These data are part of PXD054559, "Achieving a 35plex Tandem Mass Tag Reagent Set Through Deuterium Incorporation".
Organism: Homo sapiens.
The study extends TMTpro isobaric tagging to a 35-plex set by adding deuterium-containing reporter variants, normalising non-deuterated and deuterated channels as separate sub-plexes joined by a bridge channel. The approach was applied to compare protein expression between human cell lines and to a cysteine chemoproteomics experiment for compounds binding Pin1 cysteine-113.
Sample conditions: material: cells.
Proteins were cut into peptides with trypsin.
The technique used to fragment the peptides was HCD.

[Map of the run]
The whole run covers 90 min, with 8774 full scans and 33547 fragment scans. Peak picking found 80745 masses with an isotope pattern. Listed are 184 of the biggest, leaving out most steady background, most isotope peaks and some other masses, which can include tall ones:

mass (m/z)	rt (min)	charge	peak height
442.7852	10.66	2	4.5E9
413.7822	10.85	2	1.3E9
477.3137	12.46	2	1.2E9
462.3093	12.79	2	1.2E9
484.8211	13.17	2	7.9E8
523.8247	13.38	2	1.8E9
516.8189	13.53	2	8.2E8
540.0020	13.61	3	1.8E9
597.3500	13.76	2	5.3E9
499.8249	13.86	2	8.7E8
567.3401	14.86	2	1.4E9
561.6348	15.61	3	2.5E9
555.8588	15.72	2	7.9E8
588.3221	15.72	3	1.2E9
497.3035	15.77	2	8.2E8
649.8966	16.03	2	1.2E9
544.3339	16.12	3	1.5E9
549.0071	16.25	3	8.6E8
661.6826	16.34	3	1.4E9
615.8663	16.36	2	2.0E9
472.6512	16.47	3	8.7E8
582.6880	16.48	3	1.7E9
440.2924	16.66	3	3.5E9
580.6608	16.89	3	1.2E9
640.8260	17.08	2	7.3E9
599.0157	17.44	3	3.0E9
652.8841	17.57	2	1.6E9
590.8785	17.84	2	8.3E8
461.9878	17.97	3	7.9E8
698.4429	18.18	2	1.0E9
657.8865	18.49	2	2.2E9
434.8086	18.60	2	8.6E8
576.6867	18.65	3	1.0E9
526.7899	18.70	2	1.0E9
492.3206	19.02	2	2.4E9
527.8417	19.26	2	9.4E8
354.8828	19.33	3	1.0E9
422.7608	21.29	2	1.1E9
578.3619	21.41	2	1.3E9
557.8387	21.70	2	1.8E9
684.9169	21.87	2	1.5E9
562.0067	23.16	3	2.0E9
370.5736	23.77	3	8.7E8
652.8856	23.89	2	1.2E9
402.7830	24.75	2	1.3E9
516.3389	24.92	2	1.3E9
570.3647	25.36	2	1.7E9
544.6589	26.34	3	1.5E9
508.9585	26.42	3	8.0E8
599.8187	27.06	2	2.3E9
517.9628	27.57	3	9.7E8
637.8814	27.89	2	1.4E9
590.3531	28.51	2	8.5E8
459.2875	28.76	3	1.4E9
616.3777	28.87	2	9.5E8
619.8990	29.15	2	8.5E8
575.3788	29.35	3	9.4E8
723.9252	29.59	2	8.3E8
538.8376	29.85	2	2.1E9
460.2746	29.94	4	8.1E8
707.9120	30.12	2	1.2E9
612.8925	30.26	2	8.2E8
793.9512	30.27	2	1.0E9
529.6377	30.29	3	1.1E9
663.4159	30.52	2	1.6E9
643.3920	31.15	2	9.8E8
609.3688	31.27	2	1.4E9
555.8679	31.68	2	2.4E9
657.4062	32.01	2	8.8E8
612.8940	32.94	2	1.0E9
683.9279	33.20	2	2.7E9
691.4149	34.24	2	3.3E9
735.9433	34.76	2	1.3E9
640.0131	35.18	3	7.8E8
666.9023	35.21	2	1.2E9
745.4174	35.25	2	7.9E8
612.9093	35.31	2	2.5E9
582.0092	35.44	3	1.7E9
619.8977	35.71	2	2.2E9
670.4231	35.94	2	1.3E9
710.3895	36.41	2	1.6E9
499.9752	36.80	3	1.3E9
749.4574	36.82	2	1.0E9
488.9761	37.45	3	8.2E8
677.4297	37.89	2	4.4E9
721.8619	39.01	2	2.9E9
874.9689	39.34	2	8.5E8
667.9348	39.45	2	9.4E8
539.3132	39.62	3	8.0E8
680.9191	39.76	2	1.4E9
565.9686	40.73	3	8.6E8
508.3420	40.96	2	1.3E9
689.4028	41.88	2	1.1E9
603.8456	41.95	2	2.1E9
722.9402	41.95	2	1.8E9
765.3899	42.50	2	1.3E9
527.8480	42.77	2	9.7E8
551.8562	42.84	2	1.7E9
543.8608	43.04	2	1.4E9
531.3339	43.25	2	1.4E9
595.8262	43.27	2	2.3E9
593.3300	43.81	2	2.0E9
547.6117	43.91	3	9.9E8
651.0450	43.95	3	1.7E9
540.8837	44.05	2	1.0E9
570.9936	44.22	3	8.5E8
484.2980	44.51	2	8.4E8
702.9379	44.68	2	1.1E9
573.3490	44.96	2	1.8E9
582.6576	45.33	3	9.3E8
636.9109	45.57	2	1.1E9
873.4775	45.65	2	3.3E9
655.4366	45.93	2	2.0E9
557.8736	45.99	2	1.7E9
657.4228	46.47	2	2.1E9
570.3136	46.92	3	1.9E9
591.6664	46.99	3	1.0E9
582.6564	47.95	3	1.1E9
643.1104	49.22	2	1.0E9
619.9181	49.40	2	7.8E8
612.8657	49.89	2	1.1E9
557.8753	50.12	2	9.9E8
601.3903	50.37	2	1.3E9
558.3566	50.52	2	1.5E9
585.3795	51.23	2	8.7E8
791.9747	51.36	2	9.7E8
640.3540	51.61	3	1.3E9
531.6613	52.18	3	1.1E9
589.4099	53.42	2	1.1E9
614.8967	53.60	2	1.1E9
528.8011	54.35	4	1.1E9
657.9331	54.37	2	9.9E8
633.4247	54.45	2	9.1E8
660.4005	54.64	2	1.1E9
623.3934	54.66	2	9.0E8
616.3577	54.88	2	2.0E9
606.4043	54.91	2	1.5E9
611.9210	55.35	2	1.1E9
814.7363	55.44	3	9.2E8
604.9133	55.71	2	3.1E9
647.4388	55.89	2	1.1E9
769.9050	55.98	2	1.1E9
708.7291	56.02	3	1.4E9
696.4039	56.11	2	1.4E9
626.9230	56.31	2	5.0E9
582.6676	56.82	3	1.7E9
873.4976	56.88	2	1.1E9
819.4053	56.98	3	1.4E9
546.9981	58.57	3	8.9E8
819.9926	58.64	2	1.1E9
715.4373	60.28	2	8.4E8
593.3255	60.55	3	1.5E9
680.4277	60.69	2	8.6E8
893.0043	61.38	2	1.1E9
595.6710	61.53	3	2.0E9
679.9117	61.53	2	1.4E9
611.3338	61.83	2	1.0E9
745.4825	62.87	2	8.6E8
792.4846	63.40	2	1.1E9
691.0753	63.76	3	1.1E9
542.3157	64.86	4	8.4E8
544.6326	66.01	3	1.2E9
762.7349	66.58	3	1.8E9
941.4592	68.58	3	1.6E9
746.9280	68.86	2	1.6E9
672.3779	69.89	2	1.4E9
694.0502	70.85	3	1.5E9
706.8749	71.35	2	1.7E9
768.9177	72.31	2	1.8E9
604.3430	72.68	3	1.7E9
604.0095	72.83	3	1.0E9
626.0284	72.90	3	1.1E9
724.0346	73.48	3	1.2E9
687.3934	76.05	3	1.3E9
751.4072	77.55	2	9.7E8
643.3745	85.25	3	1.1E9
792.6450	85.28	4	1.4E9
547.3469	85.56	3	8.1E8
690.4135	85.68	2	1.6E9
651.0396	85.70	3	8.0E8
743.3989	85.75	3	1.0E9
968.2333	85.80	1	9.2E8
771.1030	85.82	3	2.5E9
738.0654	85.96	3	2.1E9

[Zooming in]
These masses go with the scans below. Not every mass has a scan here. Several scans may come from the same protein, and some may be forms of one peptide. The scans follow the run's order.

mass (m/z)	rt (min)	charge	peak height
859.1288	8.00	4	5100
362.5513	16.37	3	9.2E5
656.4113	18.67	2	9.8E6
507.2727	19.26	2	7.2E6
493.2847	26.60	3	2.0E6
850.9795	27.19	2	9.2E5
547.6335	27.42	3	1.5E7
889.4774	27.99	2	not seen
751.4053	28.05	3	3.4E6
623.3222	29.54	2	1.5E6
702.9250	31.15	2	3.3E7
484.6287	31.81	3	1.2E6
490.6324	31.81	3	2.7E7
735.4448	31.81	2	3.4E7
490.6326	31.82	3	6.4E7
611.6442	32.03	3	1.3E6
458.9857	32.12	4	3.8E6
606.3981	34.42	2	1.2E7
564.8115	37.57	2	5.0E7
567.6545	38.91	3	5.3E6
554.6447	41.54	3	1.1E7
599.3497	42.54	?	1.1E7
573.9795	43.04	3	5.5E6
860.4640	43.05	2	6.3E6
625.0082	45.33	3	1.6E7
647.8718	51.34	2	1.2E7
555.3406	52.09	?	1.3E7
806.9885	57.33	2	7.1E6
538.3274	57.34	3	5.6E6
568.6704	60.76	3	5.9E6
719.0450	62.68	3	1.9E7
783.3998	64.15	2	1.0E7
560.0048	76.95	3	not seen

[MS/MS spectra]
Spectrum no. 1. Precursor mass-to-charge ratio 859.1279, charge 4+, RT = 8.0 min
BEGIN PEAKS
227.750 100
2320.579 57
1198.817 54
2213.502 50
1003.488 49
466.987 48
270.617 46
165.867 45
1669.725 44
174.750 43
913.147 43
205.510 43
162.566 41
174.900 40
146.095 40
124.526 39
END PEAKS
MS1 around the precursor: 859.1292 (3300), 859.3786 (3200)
Ions assigned: no ion series assigned
Match: unknown

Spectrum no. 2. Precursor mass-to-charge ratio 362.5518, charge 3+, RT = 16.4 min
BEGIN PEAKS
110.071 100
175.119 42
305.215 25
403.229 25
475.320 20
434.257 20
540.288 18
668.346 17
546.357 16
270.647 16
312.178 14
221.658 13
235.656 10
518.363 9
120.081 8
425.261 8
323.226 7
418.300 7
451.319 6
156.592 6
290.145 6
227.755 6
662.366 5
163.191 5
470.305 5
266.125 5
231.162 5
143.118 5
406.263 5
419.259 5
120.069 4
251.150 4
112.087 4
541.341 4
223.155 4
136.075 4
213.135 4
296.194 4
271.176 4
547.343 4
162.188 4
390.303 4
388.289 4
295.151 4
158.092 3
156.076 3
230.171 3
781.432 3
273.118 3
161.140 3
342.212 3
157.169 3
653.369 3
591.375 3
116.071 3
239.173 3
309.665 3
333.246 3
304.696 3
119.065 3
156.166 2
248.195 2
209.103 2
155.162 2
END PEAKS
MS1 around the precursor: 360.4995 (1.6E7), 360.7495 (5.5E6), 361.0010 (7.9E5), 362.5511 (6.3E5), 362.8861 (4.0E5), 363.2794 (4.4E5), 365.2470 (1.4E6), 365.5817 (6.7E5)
Ions assigned: 175.12 is y1 +R, 290.15 is y2 +D, 403.23 is y3 +L, 540.29 is y4 +H, 270.65 is y4^2, 668.35 is y6 +GA, 418.30 is b1 +[+304.2071]-L, 475.32 is b2 +G, 546.36 is b3 +A, 342.21 is b4^2 +H, 158.09 is y1-17, 273.12 is y2-17, 390.30 is a1, 518.36 is a3, 209.10 is int(AH), 223.16 is int(HL-28), 251.15 is int(HL), 266.13 is int(GAH), 110.07 is imm(H), 112.09 is imm(R-17), 305.22 is tag ion
Match: [+304.2071]-LGAHLDR
Confidence: confident

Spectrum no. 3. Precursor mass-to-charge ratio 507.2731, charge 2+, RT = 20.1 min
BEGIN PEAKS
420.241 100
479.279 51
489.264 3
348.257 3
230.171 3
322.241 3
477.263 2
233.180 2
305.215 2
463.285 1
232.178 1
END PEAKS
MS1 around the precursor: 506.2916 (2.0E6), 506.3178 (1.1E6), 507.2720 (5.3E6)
Ions assigned: no ion series assigned
Match: unidentified

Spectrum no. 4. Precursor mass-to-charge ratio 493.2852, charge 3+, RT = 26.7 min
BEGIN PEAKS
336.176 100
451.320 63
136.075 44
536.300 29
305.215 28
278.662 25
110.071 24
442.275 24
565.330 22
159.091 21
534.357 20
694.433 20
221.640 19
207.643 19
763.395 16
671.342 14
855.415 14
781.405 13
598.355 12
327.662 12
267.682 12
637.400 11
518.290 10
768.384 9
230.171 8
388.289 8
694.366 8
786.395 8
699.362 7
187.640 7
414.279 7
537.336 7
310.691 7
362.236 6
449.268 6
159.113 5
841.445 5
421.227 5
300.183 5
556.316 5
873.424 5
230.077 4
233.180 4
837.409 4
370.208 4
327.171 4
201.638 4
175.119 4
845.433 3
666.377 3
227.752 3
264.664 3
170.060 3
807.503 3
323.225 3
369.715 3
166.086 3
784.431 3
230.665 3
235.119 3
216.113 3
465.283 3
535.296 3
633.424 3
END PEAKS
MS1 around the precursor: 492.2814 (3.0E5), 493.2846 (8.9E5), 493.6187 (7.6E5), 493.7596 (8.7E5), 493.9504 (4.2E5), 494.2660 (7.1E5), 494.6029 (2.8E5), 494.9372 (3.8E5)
Ions assigned: 451.32 is y1 +K[+304.2071], 637.40 is y2 +W, 807.50 is y4 +LG, 442.28 is b1 +[+304.2071]-H, 221.64 is b1^2, 556.32 is b2 +N, 278.66 is b2^2, 671.34 is b3 +D, 336.18 is b3^2, 784.43 is b4 +L, 841.45 is b5 +G, 421.23 is b5^2, 310.69 is y2-17^2, 327.17 is b3-18^2, 327.66 is b3-17^2, 414.28 is a1, 230.08 is int(ND), 110.07 is imm(H), 159.09 is imm(W), 305.22 is tag ion
Match: [+304.2071]-HNDLGWK[+304.2071]
Confidence: confident

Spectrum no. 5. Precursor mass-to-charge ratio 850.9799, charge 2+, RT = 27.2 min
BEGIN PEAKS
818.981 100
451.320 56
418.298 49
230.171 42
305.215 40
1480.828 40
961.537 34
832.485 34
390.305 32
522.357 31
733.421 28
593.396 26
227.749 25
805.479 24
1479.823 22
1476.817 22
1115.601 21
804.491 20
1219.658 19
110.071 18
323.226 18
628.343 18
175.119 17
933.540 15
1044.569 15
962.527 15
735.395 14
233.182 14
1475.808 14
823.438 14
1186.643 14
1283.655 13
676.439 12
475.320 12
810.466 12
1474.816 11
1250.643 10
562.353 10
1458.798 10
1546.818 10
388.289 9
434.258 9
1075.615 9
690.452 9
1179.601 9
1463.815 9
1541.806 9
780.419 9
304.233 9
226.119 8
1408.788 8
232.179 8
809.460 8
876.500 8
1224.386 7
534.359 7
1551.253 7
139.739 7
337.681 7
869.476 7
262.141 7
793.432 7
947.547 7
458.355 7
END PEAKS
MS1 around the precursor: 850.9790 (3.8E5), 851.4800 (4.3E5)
Ions assigned: 451.32 is y1 +K[+304.2071], 522.36 is y2 +A, 593.40 is y3 +A, 869.48 is y5 +EM[+15.9949], 1283.66 is y10, 418.30 is b1 +[+304.2071]-I, 475.32 is b2 +G, 562.35 is b3 +S, 733.42 is b5 +NG, 832.49 is b6 +V, 961.54 is b7 +E, 1179.60 is b9 +M[+15.9949]A, 1250.64 is b10 +A, 805.48 is y5-64, 1219.66 is y10-64, 1044.57 is b8-64, 1115.60 is b9-64, 1186.64 is b10-64, 390.31 is a1, 534.36 is a3, 804.49 is a6, 933.54 is a7, 818.98 is precursor-64^2, 305.22 is tag ion
Match: [+304.2071]-IGSNGVEM[+15.9949]AAK[+304.2071]
Confidence: confident

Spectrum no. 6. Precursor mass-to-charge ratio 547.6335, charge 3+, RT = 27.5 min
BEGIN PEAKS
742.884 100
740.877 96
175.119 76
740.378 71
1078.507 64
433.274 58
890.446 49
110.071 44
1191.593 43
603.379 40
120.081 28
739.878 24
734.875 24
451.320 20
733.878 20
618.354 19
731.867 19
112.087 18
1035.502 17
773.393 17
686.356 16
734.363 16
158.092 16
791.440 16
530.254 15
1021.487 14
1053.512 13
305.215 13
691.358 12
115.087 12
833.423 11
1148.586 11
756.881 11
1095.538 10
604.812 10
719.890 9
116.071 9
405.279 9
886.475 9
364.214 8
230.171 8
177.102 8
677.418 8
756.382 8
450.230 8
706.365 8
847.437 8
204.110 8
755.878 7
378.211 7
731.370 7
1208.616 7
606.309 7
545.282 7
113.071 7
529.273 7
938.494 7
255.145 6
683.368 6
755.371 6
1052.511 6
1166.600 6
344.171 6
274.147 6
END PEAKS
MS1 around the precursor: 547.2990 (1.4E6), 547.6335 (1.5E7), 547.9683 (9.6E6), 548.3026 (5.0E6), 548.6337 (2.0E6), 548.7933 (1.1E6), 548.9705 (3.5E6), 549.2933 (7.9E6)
Ions assigned: 175.12 is y1 +R, 545.28 is y4 +WSP, 773.39 is y6 +VE, 886.48 is y7 +I, 1208.62 is y10 +NAH, 604.81 is y10^2, 433.27 is b1 +[+304.2071]-Q, 618.35 is b3 +NA, 378.21 is b4^2 +H, 158.09 is y1-17, 255.15 is y2-17, 1191.59 is y10-17, 405.28 is a1, 110.07 is imm(H), 112.09 is imm(R-17), 305.22 is tag ion
Match: [+304.2071]-QNAHIVEWSPR
Confidence: confident

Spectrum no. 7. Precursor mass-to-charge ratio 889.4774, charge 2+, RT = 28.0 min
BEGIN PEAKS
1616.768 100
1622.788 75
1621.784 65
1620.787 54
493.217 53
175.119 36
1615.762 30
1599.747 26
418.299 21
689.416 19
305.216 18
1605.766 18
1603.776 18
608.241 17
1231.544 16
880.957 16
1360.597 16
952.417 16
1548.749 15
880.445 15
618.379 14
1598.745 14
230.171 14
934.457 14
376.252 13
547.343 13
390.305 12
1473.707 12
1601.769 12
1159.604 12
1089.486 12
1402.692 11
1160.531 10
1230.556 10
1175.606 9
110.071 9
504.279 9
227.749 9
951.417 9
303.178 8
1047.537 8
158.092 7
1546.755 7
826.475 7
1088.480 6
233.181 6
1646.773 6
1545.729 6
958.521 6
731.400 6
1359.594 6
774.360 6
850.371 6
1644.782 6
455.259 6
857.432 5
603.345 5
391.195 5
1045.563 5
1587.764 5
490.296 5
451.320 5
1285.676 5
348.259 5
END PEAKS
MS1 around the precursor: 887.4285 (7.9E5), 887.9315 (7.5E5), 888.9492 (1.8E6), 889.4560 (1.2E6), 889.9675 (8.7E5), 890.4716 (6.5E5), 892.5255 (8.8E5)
Ions assigned: 175.12 is y1 +R, 391.20 is y3 +SE, 504.28 is y4 +L, 603.35 is y5 +V, 731.40 is y6 +Q, 958.52 is y8 +NI, 1045.56 is y9 +S, 1159.60 is y10 +N, 1402.69 is y12 +NE, 376.25 is b1 +[+304.2071]-A, 490.30 is b2 +N, 934.46 is b6, 1047.54 is b7 +I, 1175.61 is b8 +Q, 158.09 is y1-17, 826.48 is y7-18, 348.26 is a1, 880.96 is precursor-17^2, 305.22 is tag ion
Match: [+304.2071]-ANENSNIQVLSER
Confidence: fairly confident

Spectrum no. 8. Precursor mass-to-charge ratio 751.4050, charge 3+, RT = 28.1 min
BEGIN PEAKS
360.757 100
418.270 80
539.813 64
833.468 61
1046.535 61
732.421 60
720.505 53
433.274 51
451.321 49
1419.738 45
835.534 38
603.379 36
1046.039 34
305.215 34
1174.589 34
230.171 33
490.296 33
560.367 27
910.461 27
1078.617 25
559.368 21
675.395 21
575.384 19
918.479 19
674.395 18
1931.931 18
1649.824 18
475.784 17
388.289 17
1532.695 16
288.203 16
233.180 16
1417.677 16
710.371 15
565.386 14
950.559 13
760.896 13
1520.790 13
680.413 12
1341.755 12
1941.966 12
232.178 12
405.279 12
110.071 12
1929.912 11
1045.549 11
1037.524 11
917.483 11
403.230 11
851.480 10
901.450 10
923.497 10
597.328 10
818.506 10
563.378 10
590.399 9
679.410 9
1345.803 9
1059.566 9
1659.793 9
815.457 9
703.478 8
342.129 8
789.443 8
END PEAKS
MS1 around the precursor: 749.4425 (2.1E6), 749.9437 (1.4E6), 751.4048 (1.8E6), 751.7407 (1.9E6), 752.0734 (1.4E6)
Ions assigned: 451.32 is y1 +K[+304.2071], 720.51 is y3 +LR, 360.76 is y3^2, 835.53 is y4 +D, 418.27 is y4^2, 950.56 is y5 +N[+0.9840], 475.78 is y5^2, 1078.62 is y6 +Q, 539.81 is y6^2, 597.33 is y7^2 +D, 1419.74 is y9 +PE, 710.37 is y9^2, 1520.79 is y10 +T, 760.90 is y10^2, 1649.82 is y11 +E, 910.46 is y13^2 +GI, 433.27 is b1 +[+304.2071]-Q, 490.30 is b2 +G, 603.38 is b3 +I, 732.42 is b4 +E, 833.47 is b5 +T, 1059.57 is b7 +PE, 1174.59 is b8 +D, 1417.68 is b10 +QN[+0.9840], 1532.70 is b11 +D, 901.45 is b13^2 +LR, 590.40 is y2-17, 703.48 is y3-17, 818.51 is y4-17, 815.46 is b5-18, 405.28 is a1, 575.38 is a3, 342.13 is int(PED), 305.22 is tag ion
Match: [+304.2071]-QGIETPEDQN[+0.9840]DLRK[+304.2071]
Confidence: confident

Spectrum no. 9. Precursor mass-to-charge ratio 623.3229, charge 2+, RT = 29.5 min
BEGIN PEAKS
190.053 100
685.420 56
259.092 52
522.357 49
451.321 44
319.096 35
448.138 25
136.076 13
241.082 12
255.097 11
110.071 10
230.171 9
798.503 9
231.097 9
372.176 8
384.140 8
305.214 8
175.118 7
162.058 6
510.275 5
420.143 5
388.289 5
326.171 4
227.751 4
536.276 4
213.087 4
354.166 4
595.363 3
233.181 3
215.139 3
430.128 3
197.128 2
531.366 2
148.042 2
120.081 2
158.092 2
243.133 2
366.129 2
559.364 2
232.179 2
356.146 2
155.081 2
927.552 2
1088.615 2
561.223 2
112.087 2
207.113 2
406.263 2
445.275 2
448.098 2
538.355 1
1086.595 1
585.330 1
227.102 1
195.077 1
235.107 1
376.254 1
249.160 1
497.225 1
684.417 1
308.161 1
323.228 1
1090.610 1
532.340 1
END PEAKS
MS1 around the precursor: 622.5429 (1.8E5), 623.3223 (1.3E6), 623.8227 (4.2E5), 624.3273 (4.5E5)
Ions assigned: 451.32 is y1 +K[+304.2071], 522.36 is y2 +A, 685.42 is y3 +Y, 798.50 is y4 +I, 927.55 is y5 +E, 190.05 is b1 +[+42.0106]-M[+15.9949], 319.10 is b2 +E, 448.14 is b3 +E, 561.22 is b4 +I, 255.10 is b2-64, 384.14 is b3-64, 430.13 is b3-18, 497.23 is b4-64, 162.06 is a1, 420.14 is a3, 207.11 is int(YA-28), 215.14 is int(EI-28), 231.10 is int(EE-28), 235.11 is int(YA), 241.08 is int(EE-18), 243.13 is int(EI), 259.09 is int(EE), 354.17 is int(EEI-18), 372.18 is int(EEI), 136.08 is imm(Y), 305.21 is tag ion
Match: [+42.0106]-M[+15.9949]EEIYAK[+304.2071]
Confidence: confident

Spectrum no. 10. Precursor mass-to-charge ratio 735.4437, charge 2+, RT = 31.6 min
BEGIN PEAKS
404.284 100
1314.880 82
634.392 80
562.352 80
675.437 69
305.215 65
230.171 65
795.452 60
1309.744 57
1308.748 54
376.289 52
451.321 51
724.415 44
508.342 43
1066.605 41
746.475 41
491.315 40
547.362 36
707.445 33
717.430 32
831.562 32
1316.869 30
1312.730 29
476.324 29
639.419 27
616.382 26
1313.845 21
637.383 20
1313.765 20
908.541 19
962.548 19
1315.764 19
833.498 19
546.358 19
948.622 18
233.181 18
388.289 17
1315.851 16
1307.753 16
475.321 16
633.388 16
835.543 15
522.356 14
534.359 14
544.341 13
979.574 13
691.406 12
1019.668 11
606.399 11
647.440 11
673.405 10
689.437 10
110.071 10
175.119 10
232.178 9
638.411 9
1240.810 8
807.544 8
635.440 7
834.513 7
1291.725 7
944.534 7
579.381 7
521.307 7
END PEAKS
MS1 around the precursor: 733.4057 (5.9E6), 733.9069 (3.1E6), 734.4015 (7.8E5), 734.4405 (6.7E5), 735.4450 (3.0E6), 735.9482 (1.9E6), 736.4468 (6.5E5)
Ions assigned: 451.32 is y1 +K[+304.2071], 508.34 is y2 +G, 637.38 is y3 +E, 724.42 is y4 +S, 795.45 is y5 +A, 908.54 is y6 +I, 979.57 is y7 +A, 1066.61 is y8 +S, 404.28 is b1 +[+304.2071]-V, 491.32 is b2 +S, 562.35 is b3 +A, 675.44 is b4 +I, 746.48 is b5 +A, 833.50 is b6 +S, 962.55 is b7 +E, 544.34 is b3-18, 944.53 is b7-18, 376.29 is a1, 534.36 is a3, 647.44 is a4, 305.22 is tag ion
Match: [+304.2071]-VSAIASEGK[+304.2071]
Confidence: confident

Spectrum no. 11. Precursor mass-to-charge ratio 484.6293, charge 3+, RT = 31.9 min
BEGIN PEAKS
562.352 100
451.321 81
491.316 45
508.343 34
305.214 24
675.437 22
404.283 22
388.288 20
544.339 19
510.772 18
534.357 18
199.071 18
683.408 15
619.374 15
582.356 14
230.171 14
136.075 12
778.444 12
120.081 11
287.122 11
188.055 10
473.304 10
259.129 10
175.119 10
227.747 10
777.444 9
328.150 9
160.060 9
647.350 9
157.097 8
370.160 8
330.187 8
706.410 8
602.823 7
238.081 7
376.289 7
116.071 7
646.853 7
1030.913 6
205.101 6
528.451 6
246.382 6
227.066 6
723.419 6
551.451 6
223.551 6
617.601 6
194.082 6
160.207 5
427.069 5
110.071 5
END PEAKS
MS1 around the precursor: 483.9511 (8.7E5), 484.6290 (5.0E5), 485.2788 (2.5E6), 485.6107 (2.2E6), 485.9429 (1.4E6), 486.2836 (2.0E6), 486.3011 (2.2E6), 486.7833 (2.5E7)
Against scan 10, this peptide measures about 18.01 Da lighter. Recurring here: scan 10's b1, b2, b3, b4, y1 and y2. Shifted by that mass: that scan's y3 to 619.37, y4 to 706.41, y5 to 777.44.
Ions assigned: 451.32 is y1 +K[+304.2071], 508.34 is y2 +G, 619.37 is y3 +E[-18.0106], 706.41 is y4 +S, 777.44 is y5 +A, 404.28 is b1 +[+304.2071]-V, 491.32 is b2 +S, 562.35 is b3 +A, 675.44 is b4 +I, 473.30 is b2-18, 544.34 is b3-18, 376.29 is a1, 534.36 is a3, 199.07 is int(SE[-18.0106]), 305.21 is tag ion
Match: [+304.2071]-VSAIASE[-18.0106]GK[+304.2071]
Confidence: tentative
Also possible: [+304.2071]-VSAIAS[-18.0106]EGK[+304.2071] (doubtful)
The doubt is over which residue is modified.

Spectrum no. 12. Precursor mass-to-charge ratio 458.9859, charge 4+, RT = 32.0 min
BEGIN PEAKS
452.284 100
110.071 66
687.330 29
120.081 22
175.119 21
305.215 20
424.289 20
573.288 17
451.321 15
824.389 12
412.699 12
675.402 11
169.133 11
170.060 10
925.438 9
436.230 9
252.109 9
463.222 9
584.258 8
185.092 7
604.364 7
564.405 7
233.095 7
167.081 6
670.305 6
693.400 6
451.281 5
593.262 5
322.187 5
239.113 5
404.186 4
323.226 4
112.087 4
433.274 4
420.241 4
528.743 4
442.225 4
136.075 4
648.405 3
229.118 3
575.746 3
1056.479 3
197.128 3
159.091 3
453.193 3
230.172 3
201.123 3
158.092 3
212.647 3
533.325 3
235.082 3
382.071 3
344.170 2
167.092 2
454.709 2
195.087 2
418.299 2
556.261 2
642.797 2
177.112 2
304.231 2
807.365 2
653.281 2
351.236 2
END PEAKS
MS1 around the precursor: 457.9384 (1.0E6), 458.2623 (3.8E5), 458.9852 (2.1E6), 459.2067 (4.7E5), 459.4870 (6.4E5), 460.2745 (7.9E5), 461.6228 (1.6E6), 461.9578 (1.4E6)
Ions assigned: 175.12 is y1 +R, 322.19 is y2 +F, 436.23 is y3 +N, 573.29 is y4 +H, 687.33 is y5 +N, 344.17 is y5^2, 824.39 is y6 +H, 412.70 is y6^2, 925.44 is y7 +T, 463.22 is y7^2, 1056.48 is y8 +M, 528.74 is y8^2, 593.26 is y9^2 +E, 642.80 is y10^2 +V, 452.28 is b1 +[+304.2071]-F, 648.41 is b3 +PV, 158.09 is y1-17, 556.26 is y4-17, 670.31 is y5-17, 807.37 is y6-17, 404.19 is y6-17^2, 454.71 is y7-17^2, 584.26 is y9-18^2, 424.29 is a1, 169.13 is int(PV-28), 197.13 is int(PV), 201.12 is int(VE-28), 229.12 is int(VE), 233.10 is int(MT), 239.11 is int(TH), 252.11 is int(HN), 110.07 is imm(H), 112.09 is imm(R-17), 120.08 is imm(F), 305.22 is tag ion
Match: [+304.2071]-FPVEMTHNHNFR
Confidence: confident

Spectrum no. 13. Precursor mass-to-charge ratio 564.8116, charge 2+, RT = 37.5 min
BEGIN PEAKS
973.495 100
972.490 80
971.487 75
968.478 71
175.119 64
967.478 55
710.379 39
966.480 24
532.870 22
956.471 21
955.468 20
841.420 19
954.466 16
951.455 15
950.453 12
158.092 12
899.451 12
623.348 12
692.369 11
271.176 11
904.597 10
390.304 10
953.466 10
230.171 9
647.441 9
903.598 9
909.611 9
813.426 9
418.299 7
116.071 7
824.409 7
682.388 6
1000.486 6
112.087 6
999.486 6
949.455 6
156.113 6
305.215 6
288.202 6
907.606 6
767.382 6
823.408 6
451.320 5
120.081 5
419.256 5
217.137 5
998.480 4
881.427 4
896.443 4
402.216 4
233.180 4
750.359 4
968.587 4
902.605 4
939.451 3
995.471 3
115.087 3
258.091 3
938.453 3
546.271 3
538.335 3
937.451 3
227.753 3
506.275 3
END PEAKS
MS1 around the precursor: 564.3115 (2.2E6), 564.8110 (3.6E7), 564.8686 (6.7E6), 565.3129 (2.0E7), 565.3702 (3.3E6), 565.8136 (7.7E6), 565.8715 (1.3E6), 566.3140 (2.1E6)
Ions assigned: 175.12 is y1 +R, 288.20 is y2 +L, 506.28 is y4 +SM, 767.38 is y7 +GFG, 419.26 is b2 +[+304.2071]-GG, 623.35 is b4 +FG, 710.38 is b5 +S, 841.42 is b6 +M, 158.09 is y1-17, 271.18 is y2-17, 402.22 is y3-17, 546.27 is y5-17, 750.36 is y7-17, 692.37 is b5-18, 823.41 is b6-18, 538.34 is a3, 682.39 is a5, 813.43 is a6, 112.09 is imm(R-17), 120.08 is imm(F), 305.22 is tag ion
Match: [+304.2071]-GGFGSMLR
Confidence: confident

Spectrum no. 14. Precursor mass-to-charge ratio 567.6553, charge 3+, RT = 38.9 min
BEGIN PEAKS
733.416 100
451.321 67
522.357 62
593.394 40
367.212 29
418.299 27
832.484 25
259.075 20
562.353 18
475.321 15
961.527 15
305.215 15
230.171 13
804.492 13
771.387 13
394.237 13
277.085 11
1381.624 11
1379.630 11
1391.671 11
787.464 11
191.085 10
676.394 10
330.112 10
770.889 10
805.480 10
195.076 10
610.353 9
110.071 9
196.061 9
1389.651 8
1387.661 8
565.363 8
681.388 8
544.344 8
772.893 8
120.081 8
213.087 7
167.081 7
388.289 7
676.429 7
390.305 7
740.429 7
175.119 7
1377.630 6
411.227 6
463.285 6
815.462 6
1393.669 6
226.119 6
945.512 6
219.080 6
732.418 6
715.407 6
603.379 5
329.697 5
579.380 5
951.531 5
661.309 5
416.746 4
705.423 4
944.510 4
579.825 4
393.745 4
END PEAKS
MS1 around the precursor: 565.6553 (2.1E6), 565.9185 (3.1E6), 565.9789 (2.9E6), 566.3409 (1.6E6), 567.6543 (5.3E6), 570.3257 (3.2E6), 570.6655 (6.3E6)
The same neutral mass as scan 5, at another charge, but 12 min later. Shared peaks include scan 5's b2, b3, b5, b6, b7, y1, y2 and y3.
Ions assigned: 451.32 is y1 +K[+304.2071], 522.36 is y2 +A, 593.39 is y3 +A, 740.43 is y4 +M[+15.9949], 418.30 is b1 +[+304.2071]-I, 475.32 is b2 +G, 562.35 is b3 +S, 676.39 is b4 +N, 733.42 is b5 +G, 832.48 is b6 +V, 961.53 is b7 +E, 676.43 is y4-64, 544.34 is b3-18, 715.41 is b5-18, 815.46 is b6-17, 944.51 is b7-17, 390.31 is a1, 705.42 is a5, 804.49 is a6, 191.09 is int(M[+15.9949]A-28), 219.08 is int(M[+15.9949]A), 259.08 is int(EM[+15.9949]-18), 277.09 is int(EM[+15.9949]), 305.22 is tag ion
Match: [+304.2071]-IGSNGVEM[+15.9949]AAK[+304.2071]
Confidence: confident

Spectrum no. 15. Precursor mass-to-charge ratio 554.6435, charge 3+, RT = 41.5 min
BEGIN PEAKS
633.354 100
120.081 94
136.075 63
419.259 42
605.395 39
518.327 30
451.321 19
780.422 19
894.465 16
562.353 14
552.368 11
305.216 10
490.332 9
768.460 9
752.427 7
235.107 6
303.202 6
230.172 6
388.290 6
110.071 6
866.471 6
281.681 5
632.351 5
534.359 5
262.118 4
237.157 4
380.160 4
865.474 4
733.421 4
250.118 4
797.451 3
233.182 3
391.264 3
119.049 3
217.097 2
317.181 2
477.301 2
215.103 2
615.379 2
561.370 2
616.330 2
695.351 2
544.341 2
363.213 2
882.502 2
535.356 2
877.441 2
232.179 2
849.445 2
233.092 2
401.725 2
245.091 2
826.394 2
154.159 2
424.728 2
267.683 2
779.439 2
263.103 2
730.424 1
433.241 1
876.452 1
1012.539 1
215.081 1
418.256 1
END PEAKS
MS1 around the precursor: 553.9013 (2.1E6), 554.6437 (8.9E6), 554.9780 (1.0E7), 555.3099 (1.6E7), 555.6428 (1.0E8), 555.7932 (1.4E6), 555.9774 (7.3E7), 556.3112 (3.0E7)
Ions assigned: 451.32 is y1 +K[+304.2071], 534.36 is y2 +T[-18.0106], 267.68 is y2^2, 605.40 is y3 +A, 303.20 is y3^2, 768.46 is y4 +Y, 882.50 is y5 +N, 419.26 is b1 +[+304.2071]-N, 518.33 is b2 +V, 633.35 is b3 +D, 780.42 is b4 +F, 894.47 is b5 +N, 865.47 is y5-17, 433.24 is y5-17^2, 1012.54 is y6-17, 616.33 is b3-17, 876.45 is b5-18, 877.44 is b5-17, 391.26 is a1, 490.33 is a2, 752.43 is a4, 866.47 is a5, 215.10 is int(VD), 235.11 is int(YA), 262.12 is int(FN), 263.10 is int(DF), 120.08 is imm(F), 136.08 is imm(Y), 305.22 is tag ion
Match: [+304.2071]-NVDFNYAT[-18.0106]K[+304.2071]
Confidence: fairly confident

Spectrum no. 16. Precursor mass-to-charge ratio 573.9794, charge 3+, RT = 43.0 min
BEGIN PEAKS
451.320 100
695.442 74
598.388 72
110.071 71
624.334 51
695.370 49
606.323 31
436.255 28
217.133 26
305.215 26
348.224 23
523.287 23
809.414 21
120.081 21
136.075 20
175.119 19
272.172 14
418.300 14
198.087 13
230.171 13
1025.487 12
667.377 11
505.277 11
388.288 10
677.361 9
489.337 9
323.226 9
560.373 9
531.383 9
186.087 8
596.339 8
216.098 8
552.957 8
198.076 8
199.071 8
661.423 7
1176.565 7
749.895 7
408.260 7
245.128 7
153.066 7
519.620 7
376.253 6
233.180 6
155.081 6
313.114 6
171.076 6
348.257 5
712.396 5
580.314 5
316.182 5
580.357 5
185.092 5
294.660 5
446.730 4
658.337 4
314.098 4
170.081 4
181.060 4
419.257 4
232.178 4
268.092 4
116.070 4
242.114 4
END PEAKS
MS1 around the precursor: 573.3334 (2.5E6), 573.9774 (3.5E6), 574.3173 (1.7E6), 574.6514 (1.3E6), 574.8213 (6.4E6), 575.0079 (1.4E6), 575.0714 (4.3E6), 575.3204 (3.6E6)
Ions assigned: 451.32 is y1 +K[+304.2071], 598.39 is y2 +F, 695.44 is y3 +P, 348.22 is y3^2, 436.26 is b1 +[+304.2071]-M, 523.29 is b2 +S, 624.33 is b3 +T, 695.37 is b4 +A, 809.41 is b5 +N, 1025.49 is b7 +TD, 505.28 is b2-18, 606.32 is b3-18, 677.36 is b4-18, 408.26 is a1, 596.34 is a3, 667.38 is a4, 186.09 is int(AN), 198.09 is int(NT-18), 216.10 is int(NT), 217.13 is int(PF-28), 245.13 is int(PF), 120.08 is imm(F), 305.22 is tag ion
Match: [+304.2071]-MSTANTDPFK[+304.2071]
Confidence: confident

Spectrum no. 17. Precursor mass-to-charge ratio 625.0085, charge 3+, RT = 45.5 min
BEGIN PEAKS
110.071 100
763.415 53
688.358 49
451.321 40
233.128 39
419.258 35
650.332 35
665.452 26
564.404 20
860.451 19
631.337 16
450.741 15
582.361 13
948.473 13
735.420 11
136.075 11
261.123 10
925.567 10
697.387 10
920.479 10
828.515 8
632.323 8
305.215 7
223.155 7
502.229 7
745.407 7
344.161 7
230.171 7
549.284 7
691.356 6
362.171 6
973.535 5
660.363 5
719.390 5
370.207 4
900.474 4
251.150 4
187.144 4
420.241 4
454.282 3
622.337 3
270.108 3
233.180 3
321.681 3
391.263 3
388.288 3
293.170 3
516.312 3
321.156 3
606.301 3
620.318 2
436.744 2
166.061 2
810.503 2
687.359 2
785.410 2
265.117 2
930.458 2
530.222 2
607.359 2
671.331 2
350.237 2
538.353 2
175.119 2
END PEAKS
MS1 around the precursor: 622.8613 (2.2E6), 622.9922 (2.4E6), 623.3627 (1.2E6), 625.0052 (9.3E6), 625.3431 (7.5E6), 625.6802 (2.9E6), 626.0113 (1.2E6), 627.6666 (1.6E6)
Ions assigned: 451.32 is y1 +K[+304.2071], 582.36 is y2 +M, 697.39 is y3 +D, 860.45 is y4 +Y, 973.54 is y5 +I, 420.24 is b1 +[+304.2071]-D, 549.28 is b2 +E, 650.33 is b3 +T, 763.42 is b4 +I, 900.47 is b5 +H, 450.74 is b5^2, 632.32 is b3-18, 745.41 is b4-18, 622.34 is a3, 735.42 is a4, 223.16 is int(IH-28), 251.15 is int(IH), 110.07 is imm(H), 136.08 is imm(Y), 305.22 is tag ion
Match: [+304.2071]-DETIHIYDMK[+304.2071]
Confidence: confident

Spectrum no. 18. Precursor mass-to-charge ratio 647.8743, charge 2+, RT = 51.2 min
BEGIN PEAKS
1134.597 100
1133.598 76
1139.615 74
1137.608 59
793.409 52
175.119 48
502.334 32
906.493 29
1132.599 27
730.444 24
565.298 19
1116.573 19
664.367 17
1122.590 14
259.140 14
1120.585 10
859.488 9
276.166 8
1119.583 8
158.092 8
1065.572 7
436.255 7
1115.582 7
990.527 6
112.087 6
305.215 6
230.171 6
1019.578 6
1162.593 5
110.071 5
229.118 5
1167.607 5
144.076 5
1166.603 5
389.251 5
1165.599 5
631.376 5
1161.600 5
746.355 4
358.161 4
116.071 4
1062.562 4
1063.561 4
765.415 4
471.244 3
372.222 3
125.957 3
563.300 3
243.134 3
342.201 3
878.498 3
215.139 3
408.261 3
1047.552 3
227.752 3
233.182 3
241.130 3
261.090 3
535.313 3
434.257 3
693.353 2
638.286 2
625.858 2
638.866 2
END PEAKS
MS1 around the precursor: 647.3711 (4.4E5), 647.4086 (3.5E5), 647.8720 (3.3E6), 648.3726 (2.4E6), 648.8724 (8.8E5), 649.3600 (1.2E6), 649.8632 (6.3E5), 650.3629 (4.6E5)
Ions assigned: 175.12 is y1 +R, 276.17 is y2 +T, 389.25 is y3 +I, 502.33 is y4 +L, 631.38 is y5 +E, 730.44 is y6 +V, 859.49 is y7 +E, 436.26 is b1 +[+304.2071]-M, 565.30 is b2 +E, 664.37 is b3 +V, 793.41 is b4 +E, 906.49 is b5 +L, 1019.58 is b6 +I, 158.09 is y1-17, 259.14 is y2-17, 372.22 is y3-17, 408.26 is a1, 765.42 is a4, 878.50 is a5, 638.87 is precursor-18^2, 342.20 is int(VEL), 358.16 is int(EVE), 471.24 is int(EVEL), 112.09 is imm(R-17), 305.22 is tag ion
Match: [+304.2071]-MEVELITR
Confidence: confident

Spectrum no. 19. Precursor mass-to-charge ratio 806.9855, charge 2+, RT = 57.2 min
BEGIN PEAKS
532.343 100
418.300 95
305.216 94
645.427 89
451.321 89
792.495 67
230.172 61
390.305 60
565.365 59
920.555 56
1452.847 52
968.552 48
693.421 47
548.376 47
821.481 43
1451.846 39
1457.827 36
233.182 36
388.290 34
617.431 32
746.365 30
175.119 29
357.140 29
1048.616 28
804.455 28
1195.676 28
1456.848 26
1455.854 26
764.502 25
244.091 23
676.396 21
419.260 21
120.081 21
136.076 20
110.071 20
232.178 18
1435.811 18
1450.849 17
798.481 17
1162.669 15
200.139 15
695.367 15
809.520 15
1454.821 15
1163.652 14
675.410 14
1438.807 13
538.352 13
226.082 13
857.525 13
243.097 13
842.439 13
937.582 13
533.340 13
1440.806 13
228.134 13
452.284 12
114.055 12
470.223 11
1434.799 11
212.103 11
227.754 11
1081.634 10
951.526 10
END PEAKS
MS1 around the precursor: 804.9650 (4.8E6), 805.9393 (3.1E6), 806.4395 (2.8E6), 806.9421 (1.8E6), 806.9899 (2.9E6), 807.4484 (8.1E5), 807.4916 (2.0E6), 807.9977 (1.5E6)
Ions assigned: 451.32 is y1 +K[+304.2071], 565.37 is y2 +N, 693.42 is y3 +Q, 821.48 is y4 +Q, 968.55 is y5 +F, 1081.63 is y6 +L, 1195.68 is y7 +N, 418.30 is b1 +[+304.2071]-I, 532.34 is b2 +N, 645.43 is b3 +L, 792.50 is b4 +F, 920.56 is b5 +Q, 1048.62 is b6 +Q, 675.41 is y3-18, 676.40 is y3-17, 804.46 is y4-17, 951.53 is y5-17, 390.31 is a1, 617.43 is a3, 764.50 is a4, 798.48 is precursor-17^2, 200.14 is int(NL-28), 228.13 is int(NL), 120.08 is imm(F), 305.22 is tag ion
Match: [+304.2071]-INLFQQNK[+304.2071]
Confidence: confident

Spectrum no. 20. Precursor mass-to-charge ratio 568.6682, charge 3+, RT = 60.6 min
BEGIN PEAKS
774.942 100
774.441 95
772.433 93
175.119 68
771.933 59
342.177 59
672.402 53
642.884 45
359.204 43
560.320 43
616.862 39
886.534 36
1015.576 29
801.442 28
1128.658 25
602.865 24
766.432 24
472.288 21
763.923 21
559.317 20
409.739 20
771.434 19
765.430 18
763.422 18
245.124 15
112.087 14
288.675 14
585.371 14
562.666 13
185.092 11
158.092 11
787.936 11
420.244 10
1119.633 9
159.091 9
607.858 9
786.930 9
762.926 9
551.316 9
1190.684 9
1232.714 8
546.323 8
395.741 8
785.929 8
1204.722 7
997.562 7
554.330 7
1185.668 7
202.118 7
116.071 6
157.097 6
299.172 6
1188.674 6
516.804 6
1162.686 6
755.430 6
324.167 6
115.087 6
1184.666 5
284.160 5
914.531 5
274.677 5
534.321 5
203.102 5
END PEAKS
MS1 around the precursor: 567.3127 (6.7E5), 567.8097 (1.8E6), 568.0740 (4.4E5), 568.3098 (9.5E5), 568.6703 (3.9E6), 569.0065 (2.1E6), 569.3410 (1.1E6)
Ions assigned: 175.12 is y1 +R, 359.20 is y3 +PS, 472.29 is y4 +L, 585.37 is y5 +L, 672.40 is y6 +S, 886.53 is y8 +IT, 1015.58 is y9 +E, 1128.66 is y10 +I, 642.88 is y11^2 +R, 420.24 is b1 +[+304.2071]-D, 288.68 is b2^2 +R, 409.74 is b4^2 +IE, 516.80 is b6^2 +IT, 1119.63 is b7 +S, 560.32 is b7^2, 1232.71 is b8 +L, 616.86 is b8^2, 158.09 is y1-17, 245.12 is y2-17, 342.18 is y3-17, 997.56 is y9-18, 559.32 is b2-17, 801.44 is b4-17, 914.53 is b5-17, 551.32 is b7-18^2, 607.86 is b8-18^2, 1204.72 is a8, 562.67 is precursor-18^3, 157.10 is int(PS-28), 185.09 is int(PS), 112.09 is imm(R-17)
Match: [+304.2071]-DRIEITSLLPSR
Confidence: fairly confident

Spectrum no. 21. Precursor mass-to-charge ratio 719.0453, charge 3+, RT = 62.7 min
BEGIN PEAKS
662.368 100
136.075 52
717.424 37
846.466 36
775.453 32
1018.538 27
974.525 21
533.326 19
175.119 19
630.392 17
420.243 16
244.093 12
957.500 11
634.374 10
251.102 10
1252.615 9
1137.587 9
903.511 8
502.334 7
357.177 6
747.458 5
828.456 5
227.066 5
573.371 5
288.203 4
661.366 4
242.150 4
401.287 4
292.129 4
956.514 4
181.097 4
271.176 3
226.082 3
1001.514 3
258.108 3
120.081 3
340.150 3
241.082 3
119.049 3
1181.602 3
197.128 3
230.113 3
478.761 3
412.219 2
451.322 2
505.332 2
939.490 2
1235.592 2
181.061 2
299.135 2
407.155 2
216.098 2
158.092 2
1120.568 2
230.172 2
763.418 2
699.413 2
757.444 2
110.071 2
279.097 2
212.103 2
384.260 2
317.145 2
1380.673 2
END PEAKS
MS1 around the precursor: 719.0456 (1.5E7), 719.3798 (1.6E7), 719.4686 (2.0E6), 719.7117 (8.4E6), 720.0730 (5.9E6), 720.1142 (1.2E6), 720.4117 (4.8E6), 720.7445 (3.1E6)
Ions assigned: 175.12 is y1 +R, 288.20 is y2 +I, 401.29 is y3 +L, 502.33 is y4 +T, 573.37 is y5 +A, 630.39 is y6 +G, 717.42 is y7 +S, 846.47 is y8 +E, 974.53 is y9 +Q, 1137.59 is y10 +Y, 1252.62 is y11 +D, 1380.67 is y12 +Q, 420.24 is b1 +[+304.2071]-D, 533.33 is b2 +L, 662.37 is b3 +E, 775.45 is b4 +I, 903.51 is b5 +Q, 1018.54 is b6 +D, 1181.60 is b7 +Y, 158.09 is y1-17, 271.18 is y2-17, 384.26 is y3-17, 699.41 is y7-18, 828.46 is y8-18, 956.51 is y9-18, 957.50 is y9-17, 478.76 is y9-18^2, 1120.57 is y10-17, 1235.59 is y11-17, 757.44 is b4-18, 1001.51 is b6-17, 505.33 is a2, 634.37 is a3, 747.46 is a4, 212.10 is int(GAT-18), 216.10 is int(SGA), 230.11 is int(GAT), 242.15 is int(IQ), 244.09 is int(QD), 251.10 is int(DY-28), 258.11 is int(QE), 279.10 is int(DY), 292.13 is int(YQ), 317.15 is int(SGAT), 357.18 is int(IQD), 407.16 is int(QDY), 136.08 is imm(Y)
Match: [+304.2071]-DLEIQDYQESGATLIR
Confidence: confident

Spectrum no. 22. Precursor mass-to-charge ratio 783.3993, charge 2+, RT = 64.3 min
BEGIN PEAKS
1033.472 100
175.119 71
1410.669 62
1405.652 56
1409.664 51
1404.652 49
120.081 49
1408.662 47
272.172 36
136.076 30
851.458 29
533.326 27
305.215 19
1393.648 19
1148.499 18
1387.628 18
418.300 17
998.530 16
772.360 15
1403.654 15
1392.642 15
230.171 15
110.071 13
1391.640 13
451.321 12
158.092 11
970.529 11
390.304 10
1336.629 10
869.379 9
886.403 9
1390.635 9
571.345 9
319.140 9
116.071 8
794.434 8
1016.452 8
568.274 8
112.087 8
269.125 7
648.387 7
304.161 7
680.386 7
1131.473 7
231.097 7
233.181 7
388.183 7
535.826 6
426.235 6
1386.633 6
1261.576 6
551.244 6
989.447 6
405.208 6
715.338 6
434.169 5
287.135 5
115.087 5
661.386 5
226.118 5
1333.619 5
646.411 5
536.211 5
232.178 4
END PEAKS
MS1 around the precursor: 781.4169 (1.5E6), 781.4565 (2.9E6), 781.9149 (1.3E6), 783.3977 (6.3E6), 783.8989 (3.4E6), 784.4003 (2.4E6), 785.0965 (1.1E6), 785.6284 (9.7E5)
Ions assigned: 175.12 is y1 +R, 304.16 is y2 +E, 405.21 is y3 +T, 568.27 is y4 +Y, 715.34 is y5 +F, 772.36 is y6 +G, 886.40 is y7 +N, 1033.47 is y8 +F, 1148.50 is y9 +D, 418.30 is b1 +[+304.2071]-L, 533.33 is b2 +D, 680.39 is b3 +F, 794.43 is b4 +N, 851.46 is b5 +G, 998.53 is b6 +F, 158.09 is y1-17, 287.14 is y2-17, 388.18 is y3-17, 551.24 is y4-17, 869.38 is y7-17, 1016.45 is y8-17, 1131.47 is y9-17, 390.30 is a1, 970.53 is a6, 231.10 is int(TE), 319.14 is int(FNG), 434.17 is int(DFNG), 112.09 is imm(R-17), 120.08 is imm(F), 136.08 is imm(Y), 305.22 is tag ion
Match: [+304.2071]-LDFNGFYTER
Confidence: confident

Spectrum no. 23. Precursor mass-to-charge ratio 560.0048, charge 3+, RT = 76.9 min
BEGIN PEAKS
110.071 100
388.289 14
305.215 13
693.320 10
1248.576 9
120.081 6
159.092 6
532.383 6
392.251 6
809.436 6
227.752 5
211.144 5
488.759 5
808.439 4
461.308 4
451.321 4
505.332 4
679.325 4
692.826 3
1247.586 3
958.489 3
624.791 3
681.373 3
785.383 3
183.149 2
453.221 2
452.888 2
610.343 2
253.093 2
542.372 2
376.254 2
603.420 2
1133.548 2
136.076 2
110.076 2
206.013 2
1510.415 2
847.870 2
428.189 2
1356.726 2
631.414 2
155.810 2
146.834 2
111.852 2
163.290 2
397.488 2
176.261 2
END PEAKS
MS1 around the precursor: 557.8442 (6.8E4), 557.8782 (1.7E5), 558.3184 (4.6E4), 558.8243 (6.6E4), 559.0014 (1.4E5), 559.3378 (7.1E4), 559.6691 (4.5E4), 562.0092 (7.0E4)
Ions assigned: no ion series assigned
Match: no peptide assigned

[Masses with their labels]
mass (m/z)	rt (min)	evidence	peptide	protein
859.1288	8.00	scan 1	unknown	-
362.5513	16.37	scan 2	[+304.2071]-LGAHLDR	CAND2 (or a close relative)
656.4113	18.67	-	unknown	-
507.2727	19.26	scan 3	unknown	-
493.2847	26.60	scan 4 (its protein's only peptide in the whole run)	[+304.2071]-HNDLGWK[+304.2071]	TBC1D14 (rests on one peptide)
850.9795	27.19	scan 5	[+304.2071]-IGSNGVEM[+15.9949]AAK[+304.2071]	SDE2
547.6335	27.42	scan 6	[+304.2071]-QNAHIVEWSPR	PAK1IP1
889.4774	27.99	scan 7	[+304.2071]-ANENSNIQVLSER	FIP1L1
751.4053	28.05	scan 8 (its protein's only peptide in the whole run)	[+304.2071]-QGIETPEDQN[+0.9840]DLRK[+304.2071]	SF1 (rests on one peptide)
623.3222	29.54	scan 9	[+42.0106]-M[+15.9949]EEIYAK[+304.2071]	NUP43
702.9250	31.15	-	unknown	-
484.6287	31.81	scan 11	[+304.2071]-VSAIASE[-18.0106]GK[+304.2071] (site uncertain)	NELFB
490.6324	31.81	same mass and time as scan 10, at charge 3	[+304.2071]-VSAIASEGK[+304.2071]	NELFB
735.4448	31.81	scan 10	[+304.2071]-VSAIASEGK[+304.2071]	NELFB
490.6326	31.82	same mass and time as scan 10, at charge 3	[+304.2071]-VSAIASEGK[+304.2071]	NELFB
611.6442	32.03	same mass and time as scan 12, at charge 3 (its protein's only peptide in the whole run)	[+304.2071]-FPVEMTHNHNFR	SERPIND1 (rests on one peptide)
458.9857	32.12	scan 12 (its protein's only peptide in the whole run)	[+304.2071]-FPVEMTHNHNFR	SERPIND1 (rests on one peptide)
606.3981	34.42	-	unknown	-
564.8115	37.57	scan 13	[+304.2071]-GGFGSMLR	SDE2
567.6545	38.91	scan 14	[+304.2071]-IGSNGVEM[+15.9949]AAK[+304.2071]	SDE2
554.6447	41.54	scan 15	[+304.2071]-NVDFNYAT[-18.0106]K[+304.2071]	ATXN2L
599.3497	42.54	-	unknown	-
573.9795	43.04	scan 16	[+304.2071]-MSTANTDPFK[+304.2071]	TUBGCP2
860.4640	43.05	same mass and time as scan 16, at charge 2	[+304.2071]-MSTANTDPFK[+304.2071]	TUBGCP2
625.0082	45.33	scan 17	[+304.2071]-DETIHIYDMK[+304.2071]	PAK1IP1
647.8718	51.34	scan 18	[+304.2071]-MEVELITR	NELFB
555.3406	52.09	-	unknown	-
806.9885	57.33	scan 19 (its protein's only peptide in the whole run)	[+304.2071]-INLFQQNK[+304.2071]	ERCC6L (rests on one peptide)
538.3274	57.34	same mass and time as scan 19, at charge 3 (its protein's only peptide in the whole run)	[+304.2071]-INLFQQNK[+304.2071]	ERCC6L (rests on one peptide)
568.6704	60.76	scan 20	[+304.2071]-DRIEITSLLPSR	NUP43
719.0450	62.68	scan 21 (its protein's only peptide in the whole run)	[+304.2071]-DLEIQDYQESGATLIR	NHEJ1 (rests on one peptide)
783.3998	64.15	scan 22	[+304.2071]-LDFNGFYTER	TUBGCP2
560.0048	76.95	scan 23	unknown	-

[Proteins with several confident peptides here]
- Scans 5, 13 and 14: 2 peptides of Splicing regulator SDE2 (SDE2, Q6IQ49). These scans cover residues 79-86 and 251-261 of its 451 residues.
- Scans 6 and 17: 2 peptides of p21-activated protein kinase-interacting protein 1 (PAK1IP1, Q9NWT1). These scans cover residues 61-70 and 165-175 of its 392 residues.
- Scans 9 and 20: 2 peptides of Nucleoporin Nup43 (NUP43, Q8NFH3). These scans cover residues 1-7 and 338-349 of its 380 residues.
- Scans 10, 11 and 18: 2 peptides of Negative elongation factor B (NELFB, Q8WX92). These scans cover residues 77-85 and 365-372 of its 580 residues.
- Scans 16 and 22: 2 peptides of Gamma-tubulin complex component 2 (TUBGCP2, Q9BSJ2). These scans cover residues 561-570 and 859-868 of its 902 residues.